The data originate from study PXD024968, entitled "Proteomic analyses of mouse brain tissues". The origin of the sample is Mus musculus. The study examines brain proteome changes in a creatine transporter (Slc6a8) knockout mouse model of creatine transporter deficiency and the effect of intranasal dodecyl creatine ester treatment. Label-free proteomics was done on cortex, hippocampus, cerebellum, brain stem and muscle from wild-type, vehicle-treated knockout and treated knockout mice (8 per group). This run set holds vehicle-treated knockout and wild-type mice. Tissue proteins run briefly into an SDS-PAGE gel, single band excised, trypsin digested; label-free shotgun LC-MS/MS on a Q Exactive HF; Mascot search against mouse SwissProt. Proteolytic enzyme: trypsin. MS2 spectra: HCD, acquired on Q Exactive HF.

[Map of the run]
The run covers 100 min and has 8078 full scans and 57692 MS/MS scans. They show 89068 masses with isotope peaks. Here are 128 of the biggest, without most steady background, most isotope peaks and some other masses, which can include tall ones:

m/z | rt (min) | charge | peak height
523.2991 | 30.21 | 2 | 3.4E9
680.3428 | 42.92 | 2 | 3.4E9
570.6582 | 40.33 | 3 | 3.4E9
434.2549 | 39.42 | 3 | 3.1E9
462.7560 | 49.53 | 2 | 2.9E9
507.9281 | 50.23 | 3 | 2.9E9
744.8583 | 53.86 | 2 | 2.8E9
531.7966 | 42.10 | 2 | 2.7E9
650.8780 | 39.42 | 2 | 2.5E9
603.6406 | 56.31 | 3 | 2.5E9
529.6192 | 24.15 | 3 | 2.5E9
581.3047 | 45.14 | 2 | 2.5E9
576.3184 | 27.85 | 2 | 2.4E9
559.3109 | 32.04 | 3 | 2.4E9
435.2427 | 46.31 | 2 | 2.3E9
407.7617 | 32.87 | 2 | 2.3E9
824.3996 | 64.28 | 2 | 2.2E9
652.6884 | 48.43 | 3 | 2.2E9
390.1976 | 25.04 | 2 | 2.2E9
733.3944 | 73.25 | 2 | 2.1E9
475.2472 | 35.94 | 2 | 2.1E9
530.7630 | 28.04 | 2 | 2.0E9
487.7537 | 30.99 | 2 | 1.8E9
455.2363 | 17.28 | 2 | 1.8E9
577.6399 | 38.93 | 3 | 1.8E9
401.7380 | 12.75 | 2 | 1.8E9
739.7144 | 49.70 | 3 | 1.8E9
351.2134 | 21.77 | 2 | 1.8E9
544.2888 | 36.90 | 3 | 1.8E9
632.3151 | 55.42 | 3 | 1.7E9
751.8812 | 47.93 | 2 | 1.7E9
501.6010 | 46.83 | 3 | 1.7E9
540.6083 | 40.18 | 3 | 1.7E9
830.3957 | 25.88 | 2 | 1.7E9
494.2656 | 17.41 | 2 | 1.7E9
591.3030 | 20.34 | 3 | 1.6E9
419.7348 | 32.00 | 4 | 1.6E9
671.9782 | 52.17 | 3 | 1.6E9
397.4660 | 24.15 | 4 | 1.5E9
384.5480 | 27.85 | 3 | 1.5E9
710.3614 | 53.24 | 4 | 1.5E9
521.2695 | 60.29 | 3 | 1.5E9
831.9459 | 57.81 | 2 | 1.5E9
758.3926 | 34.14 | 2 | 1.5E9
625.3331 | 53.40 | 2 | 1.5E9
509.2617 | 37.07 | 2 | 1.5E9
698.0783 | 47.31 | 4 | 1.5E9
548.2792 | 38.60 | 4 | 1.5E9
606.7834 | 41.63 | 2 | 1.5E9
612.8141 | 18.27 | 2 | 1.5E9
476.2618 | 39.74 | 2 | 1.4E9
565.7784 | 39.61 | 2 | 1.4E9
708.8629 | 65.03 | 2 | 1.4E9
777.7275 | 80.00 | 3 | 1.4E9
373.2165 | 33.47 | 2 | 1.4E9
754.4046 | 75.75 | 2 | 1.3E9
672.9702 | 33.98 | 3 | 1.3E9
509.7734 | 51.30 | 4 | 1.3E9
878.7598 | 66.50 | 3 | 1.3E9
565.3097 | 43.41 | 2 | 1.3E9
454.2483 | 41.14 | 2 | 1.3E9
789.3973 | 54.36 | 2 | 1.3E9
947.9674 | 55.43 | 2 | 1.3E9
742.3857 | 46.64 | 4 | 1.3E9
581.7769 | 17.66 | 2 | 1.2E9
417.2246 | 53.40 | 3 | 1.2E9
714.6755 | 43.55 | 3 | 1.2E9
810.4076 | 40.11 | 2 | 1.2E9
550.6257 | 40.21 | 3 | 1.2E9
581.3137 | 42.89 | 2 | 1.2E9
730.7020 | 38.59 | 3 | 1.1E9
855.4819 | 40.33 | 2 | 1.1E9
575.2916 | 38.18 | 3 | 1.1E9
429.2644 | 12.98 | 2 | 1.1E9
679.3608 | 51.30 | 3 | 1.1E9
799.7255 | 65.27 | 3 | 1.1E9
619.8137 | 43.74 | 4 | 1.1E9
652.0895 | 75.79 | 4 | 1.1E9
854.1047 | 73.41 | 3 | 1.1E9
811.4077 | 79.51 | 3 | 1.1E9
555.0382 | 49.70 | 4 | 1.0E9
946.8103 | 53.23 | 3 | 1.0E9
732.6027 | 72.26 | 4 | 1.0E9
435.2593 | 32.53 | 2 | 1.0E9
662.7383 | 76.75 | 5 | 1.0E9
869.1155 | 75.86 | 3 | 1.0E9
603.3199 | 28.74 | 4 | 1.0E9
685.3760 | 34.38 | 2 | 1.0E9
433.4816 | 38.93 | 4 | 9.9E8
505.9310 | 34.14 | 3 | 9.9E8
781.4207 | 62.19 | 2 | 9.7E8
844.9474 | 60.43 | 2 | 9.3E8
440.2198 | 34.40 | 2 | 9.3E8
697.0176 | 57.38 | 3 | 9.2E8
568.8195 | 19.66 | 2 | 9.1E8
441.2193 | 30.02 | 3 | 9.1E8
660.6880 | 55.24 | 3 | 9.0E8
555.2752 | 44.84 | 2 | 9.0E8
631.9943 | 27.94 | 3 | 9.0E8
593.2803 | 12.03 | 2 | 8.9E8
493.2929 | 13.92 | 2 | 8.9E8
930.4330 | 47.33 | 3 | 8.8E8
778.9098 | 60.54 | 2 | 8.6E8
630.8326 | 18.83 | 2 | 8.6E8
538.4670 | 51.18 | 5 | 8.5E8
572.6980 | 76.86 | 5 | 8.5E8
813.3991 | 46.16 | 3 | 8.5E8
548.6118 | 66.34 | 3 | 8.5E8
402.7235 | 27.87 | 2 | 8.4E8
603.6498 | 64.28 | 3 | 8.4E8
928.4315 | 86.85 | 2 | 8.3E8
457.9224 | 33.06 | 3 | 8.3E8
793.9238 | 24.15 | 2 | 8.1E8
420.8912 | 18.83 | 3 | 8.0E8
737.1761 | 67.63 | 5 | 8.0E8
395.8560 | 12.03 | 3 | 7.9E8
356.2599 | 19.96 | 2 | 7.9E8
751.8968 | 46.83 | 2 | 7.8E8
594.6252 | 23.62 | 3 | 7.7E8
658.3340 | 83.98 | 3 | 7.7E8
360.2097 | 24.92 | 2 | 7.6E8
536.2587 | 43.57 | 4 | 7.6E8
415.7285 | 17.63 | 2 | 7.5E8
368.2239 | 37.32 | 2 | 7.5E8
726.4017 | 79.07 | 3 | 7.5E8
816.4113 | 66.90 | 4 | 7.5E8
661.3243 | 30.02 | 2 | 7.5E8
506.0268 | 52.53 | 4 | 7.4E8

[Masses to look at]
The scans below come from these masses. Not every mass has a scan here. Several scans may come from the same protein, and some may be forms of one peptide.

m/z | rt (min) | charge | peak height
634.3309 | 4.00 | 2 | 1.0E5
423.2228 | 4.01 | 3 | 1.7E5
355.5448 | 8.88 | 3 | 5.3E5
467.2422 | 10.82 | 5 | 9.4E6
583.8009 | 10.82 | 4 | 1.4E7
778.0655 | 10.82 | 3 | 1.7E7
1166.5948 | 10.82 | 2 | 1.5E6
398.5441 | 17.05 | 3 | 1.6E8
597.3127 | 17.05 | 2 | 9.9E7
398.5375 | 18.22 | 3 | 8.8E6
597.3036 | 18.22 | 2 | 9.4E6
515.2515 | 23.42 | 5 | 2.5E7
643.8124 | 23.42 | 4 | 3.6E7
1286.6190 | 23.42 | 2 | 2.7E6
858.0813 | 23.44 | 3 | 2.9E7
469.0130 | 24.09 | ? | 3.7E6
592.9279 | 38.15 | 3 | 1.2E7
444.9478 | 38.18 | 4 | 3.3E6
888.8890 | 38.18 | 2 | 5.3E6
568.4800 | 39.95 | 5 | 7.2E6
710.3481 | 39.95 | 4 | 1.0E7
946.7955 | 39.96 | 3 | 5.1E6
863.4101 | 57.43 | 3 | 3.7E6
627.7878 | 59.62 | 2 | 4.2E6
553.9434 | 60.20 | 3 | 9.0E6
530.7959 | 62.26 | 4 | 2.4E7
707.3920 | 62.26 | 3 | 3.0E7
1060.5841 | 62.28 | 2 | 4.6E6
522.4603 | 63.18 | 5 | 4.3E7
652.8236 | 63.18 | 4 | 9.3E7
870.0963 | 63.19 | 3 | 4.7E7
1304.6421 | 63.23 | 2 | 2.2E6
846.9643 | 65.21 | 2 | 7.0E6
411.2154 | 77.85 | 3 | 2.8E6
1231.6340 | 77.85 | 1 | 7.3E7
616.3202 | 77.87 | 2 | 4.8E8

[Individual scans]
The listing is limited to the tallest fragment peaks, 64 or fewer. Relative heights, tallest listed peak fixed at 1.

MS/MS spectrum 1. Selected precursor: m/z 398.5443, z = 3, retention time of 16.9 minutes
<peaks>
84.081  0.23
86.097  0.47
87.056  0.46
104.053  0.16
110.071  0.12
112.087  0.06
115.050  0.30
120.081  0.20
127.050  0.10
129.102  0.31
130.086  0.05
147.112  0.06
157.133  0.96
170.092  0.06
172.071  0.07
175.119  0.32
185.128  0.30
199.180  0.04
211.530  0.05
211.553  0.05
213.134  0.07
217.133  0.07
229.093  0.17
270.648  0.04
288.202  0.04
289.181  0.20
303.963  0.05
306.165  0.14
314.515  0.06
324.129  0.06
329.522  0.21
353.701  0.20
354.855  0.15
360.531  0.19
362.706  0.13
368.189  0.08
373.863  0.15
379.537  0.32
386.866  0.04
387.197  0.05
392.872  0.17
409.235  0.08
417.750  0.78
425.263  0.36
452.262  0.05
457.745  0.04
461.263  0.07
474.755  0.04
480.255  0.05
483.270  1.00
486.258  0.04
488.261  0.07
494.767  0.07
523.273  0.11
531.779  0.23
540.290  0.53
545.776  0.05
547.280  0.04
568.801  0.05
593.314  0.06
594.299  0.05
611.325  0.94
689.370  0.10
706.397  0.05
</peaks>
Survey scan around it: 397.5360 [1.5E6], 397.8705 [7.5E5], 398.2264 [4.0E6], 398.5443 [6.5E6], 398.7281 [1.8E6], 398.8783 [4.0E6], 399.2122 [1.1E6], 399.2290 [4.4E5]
Putative peptide: GGNMKEVFRR (0.98)
From: Creatine kinase M-type (Ckm, P07310)
Identified fragments: 84.081 is imm(K-17), 87.056 is a2, 104.053 is imm(M), 112.087 is imm(R-17), 115.050 is b2, 120.081 is imm(F), 172.071 is internal-GN, 175.119 is y1, 229.093 is b3, 289.181 is y4^2, 353.701 is y5^2, 360.531 is y8^3, 379.537 is y9^3, 392.872 is precursor-17^3, 409.235 is y6-17^2, 417.750 is y6^2, 461.263 is y3-17, 474.755 is y7-17^2, 483.270 is y7^2, 531.779 is y8-17^2, 540.290 is y8^2, 568.801 is y9^2, 689.370 is y5-17, 706.397 is y5

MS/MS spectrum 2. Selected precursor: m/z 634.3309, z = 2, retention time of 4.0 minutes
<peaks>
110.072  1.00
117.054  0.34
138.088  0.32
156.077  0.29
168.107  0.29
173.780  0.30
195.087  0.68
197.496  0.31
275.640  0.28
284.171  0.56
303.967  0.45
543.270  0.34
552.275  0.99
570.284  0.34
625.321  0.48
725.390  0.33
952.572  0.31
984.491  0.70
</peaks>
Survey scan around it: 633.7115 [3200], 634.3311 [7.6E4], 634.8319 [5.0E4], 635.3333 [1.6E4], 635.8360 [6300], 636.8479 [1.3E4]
Putative peptide: HGGYKPTDKHK (0.90)
From: Creatine kinase M-type (Ckm, P07310)
Identified fragments: 110.072 is imm(H), 195.087 is b2, 284.171 is y2, 543.270 is b5, 552.275 is b10-18^2, 625.321 is precursor-18^2, 725.390 is y6, 984.491 is b9

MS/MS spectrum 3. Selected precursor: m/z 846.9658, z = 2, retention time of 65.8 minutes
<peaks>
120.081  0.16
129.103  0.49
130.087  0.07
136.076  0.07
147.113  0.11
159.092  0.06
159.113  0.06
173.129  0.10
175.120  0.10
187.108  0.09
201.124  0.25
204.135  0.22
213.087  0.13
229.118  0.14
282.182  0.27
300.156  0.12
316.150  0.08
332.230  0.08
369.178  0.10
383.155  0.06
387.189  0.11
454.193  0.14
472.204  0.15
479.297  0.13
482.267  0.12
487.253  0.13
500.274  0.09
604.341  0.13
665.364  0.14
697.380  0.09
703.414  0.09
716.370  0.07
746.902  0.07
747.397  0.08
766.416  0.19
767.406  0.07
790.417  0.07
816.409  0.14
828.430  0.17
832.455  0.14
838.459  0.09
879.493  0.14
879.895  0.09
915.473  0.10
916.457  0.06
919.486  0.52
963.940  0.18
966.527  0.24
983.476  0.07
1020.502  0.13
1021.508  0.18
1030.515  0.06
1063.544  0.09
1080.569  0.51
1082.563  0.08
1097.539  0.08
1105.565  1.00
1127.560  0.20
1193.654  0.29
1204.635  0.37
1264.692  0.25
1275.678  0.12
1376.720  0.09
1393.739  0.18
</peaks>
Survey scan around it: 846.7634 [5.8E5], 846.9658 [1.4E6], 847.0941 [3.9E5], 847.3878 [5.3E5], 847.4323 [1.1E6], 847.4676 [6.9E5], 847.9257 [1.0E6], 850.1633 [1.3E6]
Putative peptide: LSVEALNSLTGEFKGK (0.99)
From: Creatine kinase M-type (Ckm, P07310)
Identified fragments: 120.081 is imm(F), 129.103 is y1-18, 130.087 is y1-17, 147.113 is y1, 173.129 is a2, 187.108 is y2-17, 201.124 is b2, 204.135 is y2, 229.118 is internal-VE, 282.182 is b3-18, 300.156 is internal-VEA, 316.150 is internal-SVE, 332.230 is y3, 387.189 is internal-SVEA, 479.297 is y4, 482.267 is b5-18, 500.274 is b5, 665.364 is y6, 697.380 is y13^2, 746.902 is y14^2, 747.397 is y14^2 13C, 766.416 is y7, 790.417 is y15^2, 838.459 is precursor-17^2, 879.493 is y8, 966.527 is y9, 1063.544 is y10-17, 1080.569 is y10, 1193.654 is y11, 1264.692 is y12, 1376.720 is y13-17, 1393.739 is y13

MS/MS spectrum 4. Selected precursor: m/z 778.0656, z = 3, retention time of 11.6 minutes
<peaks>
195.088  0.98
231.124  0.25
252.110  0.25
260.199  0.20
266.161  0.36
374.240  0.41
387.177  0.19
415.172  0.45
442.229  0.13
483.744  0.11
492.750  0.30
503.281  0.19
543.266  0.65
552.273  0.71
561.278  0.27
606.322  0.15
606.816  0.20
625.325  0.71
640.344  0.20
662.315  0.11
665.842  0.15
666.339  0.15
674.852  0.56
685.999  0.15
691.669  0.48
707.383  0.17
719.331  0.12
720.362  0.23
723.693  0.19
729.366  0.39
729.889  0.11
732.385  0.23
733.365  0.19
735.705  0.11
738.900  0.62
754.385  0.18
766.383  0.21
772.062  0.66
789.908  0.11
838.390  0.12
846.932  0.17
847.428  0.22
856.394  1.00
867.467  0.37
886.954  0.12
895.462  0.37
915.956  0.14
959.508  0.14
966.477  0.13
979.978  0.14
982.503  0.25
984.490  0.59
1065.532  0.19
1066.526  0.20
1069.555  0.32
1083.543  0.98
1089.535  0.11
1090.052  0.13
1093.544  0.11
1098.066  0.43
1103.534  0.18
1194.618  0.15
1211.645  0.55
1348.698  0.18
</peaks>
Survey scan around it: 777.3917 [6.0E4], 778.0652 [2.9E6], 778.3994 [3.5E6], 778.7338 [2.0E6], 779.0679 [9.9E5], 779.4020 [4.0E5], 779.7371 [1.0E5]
Compared with scan 2, the neutral mass is about 1064.53 Da heavier. Shared peaks include scan 2's b2, b5 and b9. Moved by the same mass: that scan's y2 to 1348.698 (y11 here).
Putative peptide: HGGYKPTDKHKTDLNHENLK (0.99)
From: Creatine kinase M-type (Ckm, P07310)
Identified fragments: 195.088 is b2, 252.110 is b3, 260.199 is y2, 266.161 is internal-KH, 374.240 is y3, 387.177 is a4, 415.172 is b4, 442.229 is internal-KPTD, 483.744 is b9-18^2, 492.750 is b9^2, 503.281 is y4, 543.266 is b5, 552.273 is b10-18^2, 561.278 is b10^2, 606.322 is y10^2, 625.325 is b11^2, 640.344 is y5, 665.842 is y11-18^2, 666.339 is y11-17^2, 674.852 is y11^2, 707.383 is internal-PTDKHK, 729.889 is y12-18^2, 733.365 is b13^2, 738.900 is y12^2, 754.385 is y6, 772.062 is precursor-18^3, 789.908 is b14^2, 838.390 is b8-18, 846.932 is b15^2, 847.428 is b15^2 13C, 856.394 is b8, 867.467 is y7, 886.954 is y15-17^2, 895.462 is y15^2, 959.508 is y16^2, 966.477 is b9-18, 979.978 is b17^2, 982.503 is y8, 984.490 is b9, 1065.532 is y9-18, 1066.526 is y9-17, 1069.555 is y18^2, 1083.543 is y9, 1093.544 is b19^2, 1098.066 is y19^2, 1103.534 is b10-18, 1194.618 is y10-17, 1211.645 is y10, 1348.698 is y11

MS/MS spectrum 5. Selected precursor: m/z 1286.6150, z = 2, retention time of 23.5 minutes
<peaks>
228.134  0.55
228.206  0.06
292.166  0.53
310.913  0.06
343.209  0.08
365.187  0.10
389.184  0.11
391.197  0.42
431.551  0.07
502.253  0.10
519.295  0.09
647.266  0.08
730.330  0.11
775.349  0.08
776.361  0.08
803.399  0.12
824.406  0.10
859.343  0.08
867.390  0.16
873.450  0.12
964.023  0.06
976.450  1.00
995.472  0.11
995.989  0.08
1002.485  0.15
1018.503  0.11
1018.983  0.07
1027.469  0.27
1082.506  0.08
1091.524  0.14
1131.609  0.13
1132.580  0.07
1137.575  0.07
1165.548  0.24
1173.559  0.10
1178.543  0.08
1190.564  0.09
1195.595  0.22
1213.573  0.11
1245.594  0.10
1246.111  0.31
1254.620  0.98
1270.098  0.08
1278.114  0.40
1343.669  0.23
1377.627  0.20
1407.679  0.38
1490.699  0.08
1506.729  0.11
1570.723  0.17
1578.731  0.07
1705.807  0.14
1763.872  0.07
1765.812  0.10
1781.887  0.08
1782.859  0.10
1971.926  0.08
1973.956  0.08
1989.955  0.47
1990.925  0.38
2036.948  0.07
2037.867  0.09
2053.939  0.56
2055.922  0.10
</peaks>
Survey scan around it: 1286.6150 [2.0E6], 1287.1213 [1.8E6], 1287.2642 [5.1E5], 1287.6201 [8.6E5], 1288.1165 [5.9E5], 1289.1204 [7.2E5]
Putative peptide: LNYKPQEEYPDLSKHNNHM(ox)AK (0.99)
From: Creatine kinase M-type (Ckm, P07310)
Identified fragments: 228.134 is b2, 292.166 is internal-YK, 365.187 is y3, 391.197 is b3, 502.253 is y4, 519.295 is b4, 647.266 is internal-PQEEY, 730.330 is y6, 867.390 is y7, 873.450 is b7, 995.472 is y8, 1002.485 is b8, 1027.469 is y17^2, 1082.506 is y9, 1091.524 is y18^2, 1165.548 is b9, 1195.595 is y10, 1213.573 is b20^2, 1245.594 is b10-17, 1254.620 is precursor-64^2, 1278.114 is precursor-17^2, 1377.627 is b11, 1407.679 is y12, 1490.699 is b12, 1570.723 is y13, 2036.948 is y17-17, 2053.939 is y17

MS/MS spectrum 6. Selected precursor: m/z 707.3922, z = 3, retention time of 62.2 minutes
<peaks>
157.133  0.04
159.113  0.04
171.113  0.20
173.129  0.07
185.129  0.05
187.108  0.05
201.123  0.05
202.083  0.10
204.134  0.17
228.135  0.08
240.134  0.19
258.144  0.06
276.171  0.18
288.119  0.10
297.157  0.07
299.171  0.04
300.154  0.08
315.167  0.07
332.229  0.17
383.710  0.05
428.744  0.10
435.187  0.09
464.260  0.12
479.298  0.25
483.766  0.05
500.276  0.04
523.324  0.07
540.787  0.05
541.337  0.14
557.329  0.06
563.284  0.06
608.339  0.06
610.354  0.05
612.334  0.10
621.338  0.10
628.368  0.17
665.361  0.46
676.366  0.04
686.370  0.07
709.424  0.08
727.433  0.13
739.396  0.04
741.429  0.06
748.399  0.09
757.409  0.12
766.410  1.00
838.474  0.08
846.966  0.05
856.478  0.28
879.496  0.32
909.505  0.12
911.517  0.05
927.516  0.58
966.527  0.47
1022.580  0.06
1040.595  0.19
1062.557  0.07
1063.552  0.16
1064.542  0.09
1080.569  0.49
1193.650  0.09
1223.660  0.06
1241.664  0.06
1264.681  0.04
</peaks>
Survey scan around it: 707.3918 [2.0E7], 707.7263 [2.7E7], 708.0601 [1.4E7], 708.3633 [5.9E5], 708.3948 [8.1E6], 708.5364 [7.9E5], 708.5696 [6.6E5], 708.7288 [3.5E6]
Compared with scan 3, this peptide measures about 427.24 Da heavier. The peaks in common include scan 3's y4, y6, y7, y8, y9, y10, y11 and y12. Moved by the same mass: that scan's b2 to 628.368 (b6 here), b5 to 927.516 (b9 here).
Putative peptide: AVEKLSVEALNSLTGEFKGK (0.99)
From: Creatine kinase M-type (Ckm, P07310)
Identified fragments: 157.133 is internal-AL-28, 171.113 is b2, 173.129 is internal-LS-28, 185.129 is internal-AL, 187.108 is y2-17, 201.123 is internal-LS, 202.083 is internal-NS, 204.134 is y2, 228.135 is internal-LN, 240.134 is internal-EK-18, 258.144 is internal-EK, 276.171 is internal-FK, 288.119 is internal-TGE, 297.157 is internal-LNS-18, 299.171 is internal-ALN, 300.154 is b3, 315.167 is internal-LNS, 332.229 is y3, 383.710 is y7^2, 428.744 is b8^2, 435.187 is internal-TGEF, 464.260 is b9^2, 479.298 is y4, 483.766 is y9^2, 523.324 is b5-18, 540.787 is y10^2, 541.337 is b5, 608.339 is y5, 610.354 is b6-18, 612.334 is b12-18^2, 621.338 is b12^2, 628.368 is b6, 665.361 is y6, 709.424 is b7-18, 727.433 is b7, 748.399 is y7-18, 766.410 is y7, 838.474 is b8-18, 846.966 is y16^2, 856.478 is b8, 879.496 is y8, 909.505 is b9-18, 927.516 is b9, 966.527 is y9, 1022.580 is b10-18, 1040.595 is b10, 1062.557 is y10-18, 1063.552 is y10-17, 1080.569 is y10, 1193.650 is y11, 1223.660 is b12-18, 1241.664 is b12, 1264.681 is y12

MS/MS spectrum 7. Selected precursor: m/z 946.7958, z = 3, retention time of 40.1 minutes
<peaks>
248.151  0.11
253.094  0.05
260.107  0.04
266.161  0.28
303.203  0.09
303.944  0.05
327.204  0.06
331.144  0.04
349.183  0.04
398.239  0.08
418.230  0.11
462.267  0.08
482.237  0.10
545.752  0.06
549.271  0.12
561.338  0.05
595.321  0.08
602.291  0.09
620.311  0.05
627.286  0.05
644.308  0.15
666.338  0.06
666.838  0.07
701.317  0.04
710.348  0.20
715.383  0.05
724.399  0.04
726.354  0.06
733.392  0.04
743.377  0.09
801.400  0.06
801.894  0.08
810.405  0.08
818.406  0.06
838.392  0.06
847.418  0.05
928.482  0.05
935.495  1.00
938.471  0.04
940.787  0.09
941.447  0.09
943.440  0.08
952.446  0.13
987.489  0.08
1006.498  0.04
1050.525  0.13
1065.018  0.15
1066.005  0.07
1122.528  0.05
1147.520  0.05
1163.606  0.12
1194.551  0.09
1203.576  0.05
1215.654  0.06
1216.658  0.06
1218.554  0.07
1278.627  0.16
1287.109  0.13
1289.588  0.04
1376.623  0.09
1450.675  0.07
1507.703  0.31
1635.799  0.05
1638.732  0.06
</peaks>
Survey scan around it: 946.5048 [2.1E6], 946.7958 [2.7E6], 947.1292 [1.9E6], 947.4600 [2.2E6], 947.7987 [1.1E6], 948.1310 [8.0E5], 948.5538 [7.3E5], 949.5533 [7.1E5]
Putative peptide: HKTDLN(deam)HENLKGGDDLDPNYVLSSR (0.99)
From: Creatine kinase M-type (Ckm, P07310)
Identified fragments: 248.151 is b2-18, 253.094 is internal-N(deam)H, 266.161 is b2, 349.183 is y3, 462.267 is y4, 482.237 is b4, 545.752 is b9^2, 561.338 is y5, 595.321 is b5, 602.291 is b10^2, 666.338 is b11^2, 666.838 is b11^2 13C, 710.348 is b6, 724.399 is y6, 818.406 is y15^2, 838.392 is b15^2, 935.495 is y8, 940.787 is precursor-18^3, 943.440 is b17-18^2, 952.446 is b17^2, 987.489 is y18-18^2, 1050.525 is y9, 1065.018 is y19^2, 1122.528 is y20^2, 1163.606 is y10, 1203.576 is b10, 1278.627 is y11, 1287.109 is y23^2, 1376.623 is y12-17, 1450.675 is y13, 1507.703 is y14, 1635.799 is y15

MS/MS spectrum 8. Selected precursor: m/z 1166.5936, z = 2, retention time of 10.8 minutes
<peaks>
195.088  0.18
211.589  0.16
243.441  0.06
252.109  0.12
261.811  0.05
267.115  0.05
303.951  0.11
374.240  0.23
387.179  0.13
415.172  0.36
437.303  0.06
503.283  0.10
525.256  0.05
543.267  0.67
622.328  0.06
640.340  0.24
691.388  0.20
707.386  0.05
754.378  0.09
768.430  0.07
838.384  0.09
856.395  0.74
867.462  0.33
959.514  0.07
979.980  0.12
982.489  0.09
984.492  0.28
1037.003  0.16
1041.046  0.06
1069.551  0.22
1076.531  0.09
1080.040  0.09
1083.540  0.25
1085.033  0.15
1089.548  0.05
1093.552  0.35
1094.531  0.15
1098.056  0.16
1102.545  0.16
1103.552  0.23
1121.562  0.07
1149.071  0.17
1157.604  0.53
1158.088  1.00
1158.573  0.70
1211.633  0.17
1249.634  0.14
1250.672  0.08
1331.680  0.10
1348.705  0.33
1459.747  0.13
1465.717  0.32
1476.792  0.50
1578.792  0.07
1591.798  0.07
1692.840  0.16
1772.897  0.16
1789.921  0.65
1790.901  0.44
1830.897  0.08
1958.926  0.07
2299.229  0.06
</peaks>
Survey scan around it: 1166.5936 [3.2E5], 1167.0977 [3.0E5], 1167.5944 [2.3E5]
The same neutral mass as scan 4, at another charge. The peaks in common include scan 4's y7, y8, y9, y10, y11, y16^2, y18^2 and y19^2.
Putative peptide: HGGYKPTDKHKTDLNHENLK (0.99)
From: Creatine kinase M-type (Ckm, P07310)
Identified fragments: 195.088 is b2, 252.109 is b3, 374.240 is y3, 387.179 is a4, 415.172 is b4, 503.283 is y4, 525.256 is b5-18, 543.267 is b5, 622.328 is y5-18, 640.340 is y5, 707.386 is internal-PTDKHK, 754.378 is y6, 838.384 is b8-18, 856.395 is b8, 867.462 is y7, 959.514 is y16^2, 979.980 is b17^2, 982.489 is y8, 984.492 is b9, 1037.003 is b18^2, 1041.046 is y17^2, 1069.551 is y18^2, 1083.540 is y9, 1085.033 is b19-17^2, 1089.548 is y19-17^2, 1093.552 is b19^2, 1098.056 is y19^2, 1103.552 is b10-18, 1121.562 is b10, 1157.604 is precursor-18^2, 1158.088 is precursor-17^2, 1211.633 is y10, 1249.634 is b11, 1331.680 is y11-17, 1348.705 is y11, 1459.747 is y12-17, 1465.717 is b13, 1476.792 is y12, 1578.792 is b14, 1591.798 is y13, 1692.840 is b15, 1772.897 is y15-17, 1789.921 is y15, 1958.926 is b17

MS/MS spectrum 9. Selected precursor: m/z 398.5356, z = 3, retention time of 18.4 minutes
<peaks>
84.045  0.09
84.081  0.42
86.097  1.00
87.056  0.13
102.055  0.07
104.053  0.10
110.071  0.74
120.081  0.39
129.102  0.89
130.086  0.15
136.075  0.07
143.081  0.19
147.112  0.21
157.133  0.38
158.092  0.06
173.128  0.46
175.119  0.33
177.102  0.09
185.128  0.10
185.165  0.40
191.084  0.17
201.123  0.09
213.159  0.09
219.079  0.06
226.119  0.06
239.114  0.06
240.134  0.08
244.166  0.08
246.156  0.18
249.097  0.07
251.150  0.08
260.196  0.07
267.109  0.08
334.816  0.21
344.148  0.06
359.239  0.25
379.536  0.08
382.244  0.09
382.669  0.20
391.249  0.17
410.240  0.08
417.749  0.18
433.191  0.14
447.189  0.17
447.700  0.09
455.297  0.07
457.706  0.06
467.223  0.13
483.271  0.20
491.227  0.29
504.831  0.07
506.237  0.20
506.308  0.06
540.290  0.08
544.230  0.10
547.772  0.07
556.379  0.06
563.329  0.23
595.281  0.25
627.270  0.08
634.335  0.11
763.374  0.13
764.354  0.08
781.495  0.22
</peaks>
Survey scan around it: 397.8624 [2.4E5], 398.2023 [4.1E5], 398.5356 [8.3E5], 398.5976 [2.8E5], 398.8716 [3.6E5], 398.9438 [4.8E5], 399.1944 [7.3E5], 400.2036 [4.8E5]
Putative peptide: VISMEKGGNMK (0.90)
From: Creatine kinase M-type (Ckm, P07310) (or a close relative)
Identified fragments: 84.045 is imm(E-18), 84.081 is imm(K-17), 86.097 is imm(L/I), 87.056 is imm(N), 102.055 is imm(E), 104.053 is imm(M), 129.102 is y1-18, 130.086 is y1-17, 147.112 is y1, 185.165 is a2, 213.159 is b2, 491.227 is y9^2, 506.237 is y5, 547.772 is y10^2, 634.335 is y6, 763.374 is y7

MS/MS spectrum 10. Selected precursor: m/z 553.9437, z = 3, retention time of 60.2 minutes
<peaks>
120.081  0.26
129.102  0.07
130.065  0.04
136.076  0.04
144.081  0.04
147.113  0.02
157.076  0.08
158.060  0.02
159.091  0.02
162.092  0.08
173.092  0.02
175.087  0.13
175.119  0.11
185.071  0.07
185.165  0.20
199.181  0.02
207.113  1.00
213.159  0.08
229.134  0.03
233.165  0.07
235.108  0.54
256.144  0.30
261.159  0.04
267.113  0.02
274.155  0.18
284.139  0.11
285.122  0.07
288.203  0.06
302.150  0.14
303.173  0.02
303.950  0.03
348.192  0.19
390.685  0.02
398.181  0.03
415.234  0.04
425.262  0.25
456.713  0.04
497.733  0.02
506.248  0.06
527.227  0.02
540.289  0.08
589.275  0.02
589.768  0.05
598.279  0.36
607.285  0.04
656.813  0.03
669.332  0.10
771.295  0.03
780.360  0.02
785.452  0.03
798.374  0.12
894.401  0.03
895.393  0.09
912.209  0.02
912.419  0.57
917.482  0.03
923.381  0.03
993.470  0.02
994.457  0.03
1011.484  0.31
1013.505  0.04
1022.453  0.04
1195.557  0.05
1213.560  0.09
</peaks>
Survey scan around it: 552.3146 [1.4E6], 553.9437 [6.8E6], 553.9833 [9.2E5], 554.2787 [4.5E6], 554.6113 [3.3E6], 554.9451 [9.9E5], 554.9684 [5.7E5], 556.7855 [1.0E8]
Putative peptide: SFLVW(ox)VNEEDHLR (0.90)
From: Creatine kinase M-type (Ckm, P07310)
Identified fragments: 120.081 is imm(F), 159.091 is imm(W), 175.119 is y1, 185.165 is internal-LV-28, 207.113 is a2, 213.159 is internal-LV, 233.165 is internal-FL-28, 235.108 is b2, 261.159 is internal-FL, 274.155 is internal-VW(ox)-28, 288.203 is y2, 302.150 is internal-VW(ox), 348.192 is b3, 390.685 is y6-18^2, 415.234 is internal-LVW(ox), 425.262 is y3, 456.713 is y7^2, 497.733 is y8-17^2, 506.248 is y8^2, 540.289 is y4, 598.279 is y9-18^2, 607.285 is y9^2, 656.813 is y10^2, 669.332 is y5, 780.360 is y6-18, 798.374 is y6, 894.401 is y7-18, 895.393 is y7-17, 912.419 is y7, 993.470 is y8-18, 994.457 is y8-17, 1011.484 is y8, 1195.557 is y9-18, 1213.560 is y9

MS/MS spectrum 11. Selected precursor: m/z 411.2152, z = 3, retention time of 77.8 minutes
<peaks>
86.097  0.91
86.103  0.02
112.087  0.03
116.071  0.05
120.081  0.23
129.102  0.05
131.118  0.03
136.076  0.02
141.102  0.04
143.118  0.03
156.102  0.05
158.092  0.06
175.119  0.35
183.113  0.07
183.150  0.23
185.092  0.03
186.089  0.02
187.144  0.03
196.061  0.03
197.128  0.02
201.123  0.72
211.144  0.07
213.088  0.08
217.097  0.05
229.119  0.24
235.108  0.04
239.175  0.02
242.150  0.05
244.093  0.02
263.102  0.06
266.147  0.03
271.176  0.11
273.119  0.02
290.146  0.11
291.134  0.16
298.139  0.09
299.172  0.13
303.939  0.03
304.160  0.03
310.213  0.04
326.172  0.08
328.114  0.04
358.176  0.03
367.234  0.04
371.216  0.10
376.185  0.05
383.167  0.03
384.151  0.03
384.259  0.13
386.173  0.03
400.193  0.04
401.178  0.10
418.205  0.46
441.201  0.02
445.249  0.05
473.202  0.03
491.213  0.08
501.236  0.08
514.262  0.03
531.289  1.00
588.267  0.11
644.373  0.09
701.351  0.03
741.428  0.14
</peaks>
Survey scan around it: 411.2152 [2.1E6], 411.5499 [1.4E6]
Putative peptide: DLFDPIIQDR (0.99)
From: Creatine kinase M-type (Ckm, P07310)
Identified fragments: 86.097 is imm(L/I), 112.087 is imm(R-17), 120.081 is imm(F), 158.092 is y1-17, 175.119 is y1, 183.150 is internal-PI-28, 185.092 is internal-DP-28, 201.123 is a2, 211.144 is internal-PI, 213.088 is internal-DP, 229.119 is b2, 235.108 is internal-FD-28, 242.150 is internal-IQ, 244.093 is internal-QD, 263.102 is internal-FD, 266.147 is y4^2, 273.119 is y2-17, 290.146 is y2, 326.172 is internal-DPI, 358.176 is b3-18, 371.216 is y6^2, 376.185 is b3, 400.193 is y3-18, 401.178 is y3-17, 418.205 is y3, 473.202 is b4-18, 491.213 is b4, 514.262 is y4-17, 531.289 is y4, 588.267 is b5, 644.373 is y5, 701.351 is b6, 741.428 is y6

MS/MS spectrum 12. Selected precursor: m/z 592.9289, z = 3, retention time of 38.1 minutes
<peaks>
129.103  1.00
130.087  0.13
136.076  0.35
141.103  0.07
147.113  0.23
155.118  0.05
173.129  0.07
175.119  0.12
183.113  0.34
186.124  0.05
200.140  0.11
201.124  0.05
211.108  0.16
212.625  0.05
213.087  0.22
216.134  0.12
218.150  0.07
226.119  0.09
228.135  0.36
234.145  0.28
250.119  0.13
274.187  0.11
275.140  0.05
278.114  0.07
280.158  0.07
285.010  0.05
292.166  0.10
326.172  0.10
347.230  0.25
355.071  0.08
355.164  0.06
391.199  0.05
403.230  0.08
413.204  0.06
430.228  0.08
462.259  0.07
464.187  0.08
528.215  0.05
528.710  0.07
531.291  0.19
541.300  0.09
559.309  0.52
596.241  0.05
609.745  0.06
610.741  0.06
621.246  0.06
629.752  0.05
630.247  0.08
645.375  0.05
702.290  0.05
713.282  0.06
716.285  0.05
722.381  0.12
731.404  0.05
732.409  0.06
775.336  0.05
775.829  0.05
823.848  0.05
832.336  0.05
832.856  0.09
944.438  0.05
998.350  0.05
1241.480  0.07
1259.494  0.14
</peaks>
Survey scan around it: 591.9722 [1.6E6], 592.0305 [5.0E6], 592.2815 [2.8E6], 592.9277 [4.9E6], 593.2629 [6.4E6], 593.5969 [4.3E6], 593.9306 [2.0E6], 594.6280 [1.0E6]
Compared with scan 5, this peptide measures about 795.45 Da lighter. Shared peaks include that scan's b2 and b3. Shifted by that mass, divided by the ion's charge: scan 5's y17^2 to 629.752 (y10^2 here).
Putative peptide: LNYKPQEEYPDLSK and an iron(III) ion in place of three protons (+52.911 Da), position not fixed by the fragments (0.90)
From: Creatine kinase M-type (Ckm, P07310)
Identified fragments: 129.103 is y1-18, 130.087 is y1-17, 136.076 is imm(Y), 147.113 is y1, 173.129 is internal-LS-28, 183.113 is internal-LS-18, 200.140 is a2, 201.124 is internal-LS, 211.108 is b2-17, 213.087 is internal-PD, 216.134 is y2-18, 226.119 is internal-PQ, 228.135 is b2, 234.145 is y2, 250.119 is internal-NY-28, 278.114 is internal-NY, 280.158 is y5^2, 292.166 is internal-YK, 326.172 is internal-PDL, 347.230 is y3, 391.199 is b3, 413.204 is internal-PDLS, 462.259 is y4, 541.300 is y5-18, 559.309 is y5, 609.745 is b9^2, 629.752 is y10^2, 722.381 is y6, 775.336 is y12^2, 832.336 is y13^2

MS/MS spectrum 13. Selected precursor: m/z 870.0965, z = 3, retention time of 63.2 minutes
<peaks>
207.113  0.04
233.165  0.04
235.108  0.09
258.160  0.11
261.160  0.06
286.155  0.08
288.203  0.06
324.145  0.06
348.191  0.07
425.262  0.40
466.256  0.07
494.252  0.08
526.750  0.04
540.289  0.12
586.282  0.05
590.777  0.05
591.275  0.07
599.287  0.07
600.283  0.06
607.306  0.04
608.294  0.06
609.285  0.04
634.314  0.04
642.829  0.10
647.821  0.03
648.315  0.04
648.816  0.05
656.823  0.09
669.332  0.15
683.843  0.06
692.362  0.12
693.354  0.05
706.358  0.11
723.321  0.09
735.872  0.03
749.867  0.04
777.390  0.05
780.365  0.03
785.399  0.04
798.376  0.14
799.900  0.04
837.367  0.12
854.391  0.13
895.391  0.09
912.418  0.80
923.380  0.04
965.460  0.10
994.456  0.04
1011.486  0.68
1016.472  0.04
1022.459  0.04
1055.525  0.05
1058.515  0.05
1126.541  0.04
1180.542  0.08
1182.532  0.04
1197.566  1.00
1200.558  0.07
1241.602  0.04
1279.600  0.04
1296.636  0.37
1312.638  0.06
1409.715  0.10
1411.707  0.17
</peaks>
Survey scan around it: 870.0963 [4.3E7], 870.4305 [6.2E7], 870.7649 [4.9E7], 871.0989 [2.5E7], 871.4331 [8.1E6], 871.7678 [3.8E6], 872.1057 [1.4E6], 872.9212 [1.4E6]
Relative to scan 10, this peptide measures about 948.46 Da heavier. Recurring here: that scan's y2, y3, y4, y5, y6, y7 and y8.
Putative peptide: GIWHNDNKSFLVWVNEEDHLR (0.99)
From: Creatine kinase M-type (Ckm, P07310)
Identified fragments: 207.113 is internal-SF-28, 233.165 is internal-FL-28, 235.108 is internal-SF, 258.160 is internal-VW-28, 261.160 is internal-FL, 286.155 is internal-VW, 288.203 is y2, 324.145 is internal-WH, 348.191 is internal-SFL, 425.262 is y3, 466.256 is a4, 494.252 is b4, 526.750 is b9^2, 540.289 is y4, 590.777 is y9-17^2, 591.275 is y9-17^2 13C, 599.287 is y9^2, 600.283 is b10^2, 608.294 is b5, 647.821 is b11-18^2, 648.315 is b11-17^2, 648.816 is y10^2, 656.823 is b11^2, 669.332 is y5, 706.358 is b12^2, 723.321 is b6, 780.365 is y6-18, 798.376 is y6, 837.367 is b7, 895.391 is y7-17, 912.418 is y7, 965.460 is b8, 994.456 is y8-17, 1011.486 is y8, 1126.541 is y18^2, 1180.542 is y9-17, 1182.532 is b10-17, 1197.566 is y9, 1279.600 is y10-17, 1296.636 is y10, 1312.638 is b11, 1409.715 is y11, 1411.707 is b12

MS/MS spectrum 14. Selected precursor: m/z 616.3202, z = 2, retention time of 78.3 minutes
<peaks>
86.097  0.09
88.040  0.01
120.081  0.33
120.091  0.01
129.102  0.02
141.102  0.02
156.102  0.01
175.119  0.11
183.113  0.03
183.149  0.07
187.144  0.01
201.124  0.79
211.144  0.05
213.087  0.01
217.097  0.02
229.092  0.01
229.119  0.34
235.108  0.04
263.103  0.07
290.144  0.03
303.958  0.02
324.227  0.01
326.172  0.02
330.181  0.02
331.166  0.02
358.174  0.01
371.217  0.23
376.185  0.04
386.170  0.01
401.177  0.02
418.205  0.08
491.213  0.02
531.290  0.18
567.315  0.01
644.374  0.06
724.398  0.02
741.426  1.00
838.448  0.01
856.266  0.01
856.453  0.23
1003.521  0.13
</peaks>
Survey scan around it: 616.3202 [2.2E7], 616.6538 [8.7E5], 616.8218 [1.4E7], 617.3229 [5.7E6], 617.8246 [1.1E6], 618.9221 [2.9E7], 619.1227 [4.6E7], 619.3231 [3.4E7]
The same neutral mass as scan 11, in a different charge state and at about the same time. Shared peaks include scan 11's b4, y1, y2, y3, y4, y5, y6 and y6^2.
Putative peptide: DLFDPIIQDR (0.99)
From: Creatine kinase M-type (Ckm, P07310)
Identified fragments: 86.097 is imm(L/I), 88.040 is a1, 120.081 is imm(F), 175.119 is y1, 183.149 is internal-PI-28, 201.124 is a2, 211.144 is internal-PI, 213.087 is internal-DP, 229.119 is b2, 235.108 is internal-FD-28, 263.103 is internal-FD, 290.144 is y2, 324.227 is internal-PII, 326.172 is internal-DPI, 358.174 is b3-18, 371.217 is y6^2, 376.185 is b3, 401.177 is y3-17, 418.205 is y3, 491.213 is b4, 531.290 is y4, 567.315 is internal-PIIQD, 644.374 is y5, 724.398 is y6-17, 741.426 is y6, 838.448 is y7-18, 856.453 is y7, 1003.521 is y8

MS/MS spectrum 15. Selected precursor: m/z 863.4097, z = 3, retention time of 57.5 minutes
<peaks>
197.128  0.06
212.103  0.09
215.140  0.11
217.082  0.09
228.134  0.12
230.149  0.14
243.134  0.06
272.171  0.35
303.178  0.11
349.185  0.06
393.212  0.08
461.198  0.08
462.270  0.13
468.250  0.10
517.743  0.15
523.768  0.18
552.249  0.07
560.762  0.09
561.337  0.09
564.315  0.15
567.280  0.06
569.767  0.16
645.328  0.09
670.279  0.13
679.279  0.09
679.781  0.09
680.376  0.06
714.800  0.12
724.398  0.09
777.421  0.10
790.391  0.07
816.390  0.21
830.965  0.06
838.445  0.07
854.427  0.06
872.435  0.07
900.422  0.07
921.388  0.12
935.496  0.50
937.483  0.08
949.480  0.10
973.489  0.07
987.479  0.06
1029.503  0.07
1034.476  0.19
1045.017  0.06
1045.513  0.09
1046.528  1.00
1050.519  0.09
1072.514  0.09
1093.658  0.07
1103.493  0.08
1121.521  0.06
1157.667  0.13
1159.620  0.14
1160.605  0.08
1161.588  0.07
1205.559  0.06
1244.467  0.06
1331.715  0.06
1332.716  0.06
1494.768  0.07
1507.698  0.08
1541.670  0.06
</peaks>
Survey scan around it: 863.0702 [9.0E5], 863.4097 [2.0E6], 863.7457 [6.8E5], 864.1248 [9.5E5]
Putative peptide: TDLNH(ox)ENLKGGDDLDPNYVLSSR (0.35)
From: Creatine kinase M-type (Ckm, P07310), if the peptide is right
Identified fragments: 217.082 is b2, 272.171 is y5-18^2, 349.185 is y3, 462.270 is y4, 468.250 is y8^2, 560.762 is b10-18^2, 561.337 is y5, 569.767 is b10^2, 724.398 is y6, 838.445 is y7, 935.496 is y8, 987.479 is y18-18^2, 1050.519 is y9, 1121.521 is b10-17, 1507.698 is y14

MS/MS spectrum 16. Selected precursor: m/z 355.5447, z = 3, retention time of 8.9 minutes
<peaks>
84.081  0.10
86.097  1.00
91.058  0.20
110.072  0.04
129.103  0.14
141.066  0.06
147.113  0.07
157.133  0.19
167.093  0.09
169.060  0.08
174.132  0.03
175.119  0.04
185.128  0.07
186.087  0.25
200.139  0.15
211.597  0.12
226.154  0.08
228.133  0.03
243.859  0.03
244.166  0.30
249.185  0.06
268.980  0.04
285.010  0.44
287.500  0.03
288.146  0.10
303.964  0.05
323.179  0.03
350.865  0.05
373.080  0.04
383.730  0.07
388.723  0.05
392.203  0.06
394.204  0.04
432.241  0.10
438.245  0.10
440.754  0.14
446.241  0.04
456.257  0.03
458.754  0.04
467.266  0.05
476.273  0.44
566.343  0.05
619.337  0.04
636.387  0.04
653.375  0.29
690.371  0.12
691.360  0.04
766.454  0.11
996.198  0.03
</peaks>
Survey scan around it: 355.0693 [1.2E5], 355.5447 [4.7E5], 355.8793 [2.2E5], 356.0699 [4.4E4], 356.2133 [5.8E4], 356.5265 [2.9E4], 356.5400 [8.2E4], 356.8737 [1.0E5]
Putative peptide: LANLSKH(cam)PK (0.75)
From: Creatine kinase M-type (Ckm, P07310), if the peptide is right
Identified fragments: 84.081 is imm(K-17), 86.097 is imm(L/I), 110.072 is imm(H), 129.103 is y1-18, 147.113 is y1, 157.133 is a2, 185.128 is b2, 186.087 is internal-AN, 200.139 is internal-NL-28, 226.154 is y2-18, 228.133 is internal-NL, 244.166 is y2, 383.730 is y6^2, 432.241 is y7-17^2, 438.245 is y3, 440.754 is y7^2, 467.266 is y8-18^2, 476.273 is y8^2, 566.343 is y4, 653.375 is y5, 766.454 is y6

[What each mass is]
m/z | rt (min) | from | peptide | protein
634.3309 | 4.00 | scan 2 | HGGYKPTDKHK | Ckm
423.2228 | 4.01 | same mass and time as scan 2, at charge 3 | HGGYKPTDKHK | Ckm
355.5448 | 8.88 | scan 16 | LANLSKH(cam)PK (uncertain) | Ckm, if the peptide is right
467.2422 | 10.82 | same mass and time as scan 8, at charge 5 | HGGYKPTDKHKTDLNHENLK | Ckm
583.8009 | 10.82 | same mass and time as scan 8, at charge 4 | HGGYKPTDKHKTDLNHENLK | Ckm
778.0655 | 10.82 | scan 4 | HGGYKPTDKHKTDLNHENLK | Ckm
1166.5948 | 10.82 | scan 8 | HGGYKPTDKHKTDLNHENLK | Ckm
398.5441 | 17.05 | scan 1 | GGNMKEVFRR | Ckm
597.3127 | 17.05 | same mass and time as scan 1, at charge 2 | GGNMKEVFRR | Ckm
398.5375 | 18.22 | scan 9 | VISMEKGGNMK | Ckm (or a close relative)
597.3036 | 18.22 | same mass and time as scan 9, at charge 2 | VISMEKGGNMK | Ckm (or a close relative)
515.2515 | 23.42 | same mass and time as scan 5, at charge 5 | LNYKPQEEYPDLSKHNNHM(ox)AK | Ckm
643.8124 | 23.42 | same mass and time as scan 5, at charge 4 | LNYKPQEEYPDLSKHNNHM(ox)AK | Ckm
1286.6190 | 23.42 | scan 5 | LNYKPQEEYPDLSKHNNHM(ox)AK | Ckm
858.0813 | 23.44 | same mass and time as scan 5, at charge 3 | LNYKPQEEYPDLSKHNNHM(ox)AK | Ckm
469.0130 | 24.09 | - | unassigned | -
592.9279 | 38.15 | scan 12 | LNYKPQEEYPDLSK plus an iron(III) ion in place of three protons (+52.911 Da), site not determined | Ckm
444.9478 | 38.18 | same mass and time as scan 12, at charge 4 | LNYKPQEEYPDLSK with an iron(III) ion in place of three protons (+52.911 Da); the site is not settled | Ckm
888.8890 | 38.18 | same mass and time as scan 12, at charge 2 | LNYKPQEEYPDLSK and an iron(III) ion in place of three protons (+52.911 Da), position not fixed by the fragments | Ckm
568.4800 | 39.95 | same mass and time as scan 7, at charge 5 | HKTDLN(deam)HENLKGGDDLDPNYVLSSR | Ckm
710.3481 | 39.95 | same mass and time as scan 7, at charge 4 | HKTDLN(deam)HENLKGGDDLDPNYVLSSR | Ckm
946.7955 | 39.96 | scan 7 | HKTDLN(deam)HENLKGGDDLDPNYVLSSR | Ckm
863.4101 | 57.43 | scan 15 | TDLNH(ox)ENLKGGDDLDPNYVLSSR (only a guess) | Ckm, if the peptide is right
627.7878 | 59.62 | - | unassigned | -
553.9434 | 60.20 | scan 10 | SFLVW(ox)VNEEDHLR | Ckm
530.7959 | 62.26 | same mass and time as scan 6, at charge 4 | AVEKLSVEALNSLTGEFKGK | Ckm
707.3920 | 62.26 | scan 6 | AVEKLSVEALNSLTGEFKGK | Ckm
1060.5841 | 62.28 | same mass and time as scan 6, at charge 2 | AVEKLSVEALNSLTGEFKGK | Ckm
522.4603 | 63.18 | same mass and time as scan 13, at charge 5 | GIWHNDNKSFLVWVNEEDHLR | Ckm
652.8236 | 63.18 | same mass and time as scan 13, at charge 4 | GIWHNDNKSFLVWVNEEDHLR | Ckm
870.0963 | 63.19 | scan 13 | GIWHNDNKSFLVWVNEEDHLR | Ckm
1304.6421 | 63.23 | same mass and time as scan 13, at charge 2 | GIWHNDNKSFLVWVNEEDHLR | Ckm
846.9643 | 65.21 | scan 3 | LSVEALNSLTGEFKGK | Ckm
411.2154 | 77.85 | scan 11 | DLFDPIIQDR | Ckm
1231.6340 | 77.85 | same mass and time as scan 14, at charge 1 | DLFDPIIQDR | Ckm
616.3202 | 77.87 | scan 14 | DLFDPIIQDR | Ckm

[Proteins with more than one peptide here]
- Scans 1, 2, 3, 4, 5, 6, 7, 8, 9, 10, 11, 12, 13 and 14: 12 peptides of Creatine kinase M-type (Ckm, P07310). These scans cover residues 12-32, 87-130, 153-172 and 216-252 of its 381 residues. 1 of the peptides could also come from a close relative. Scans 15 and 16 may belong here too.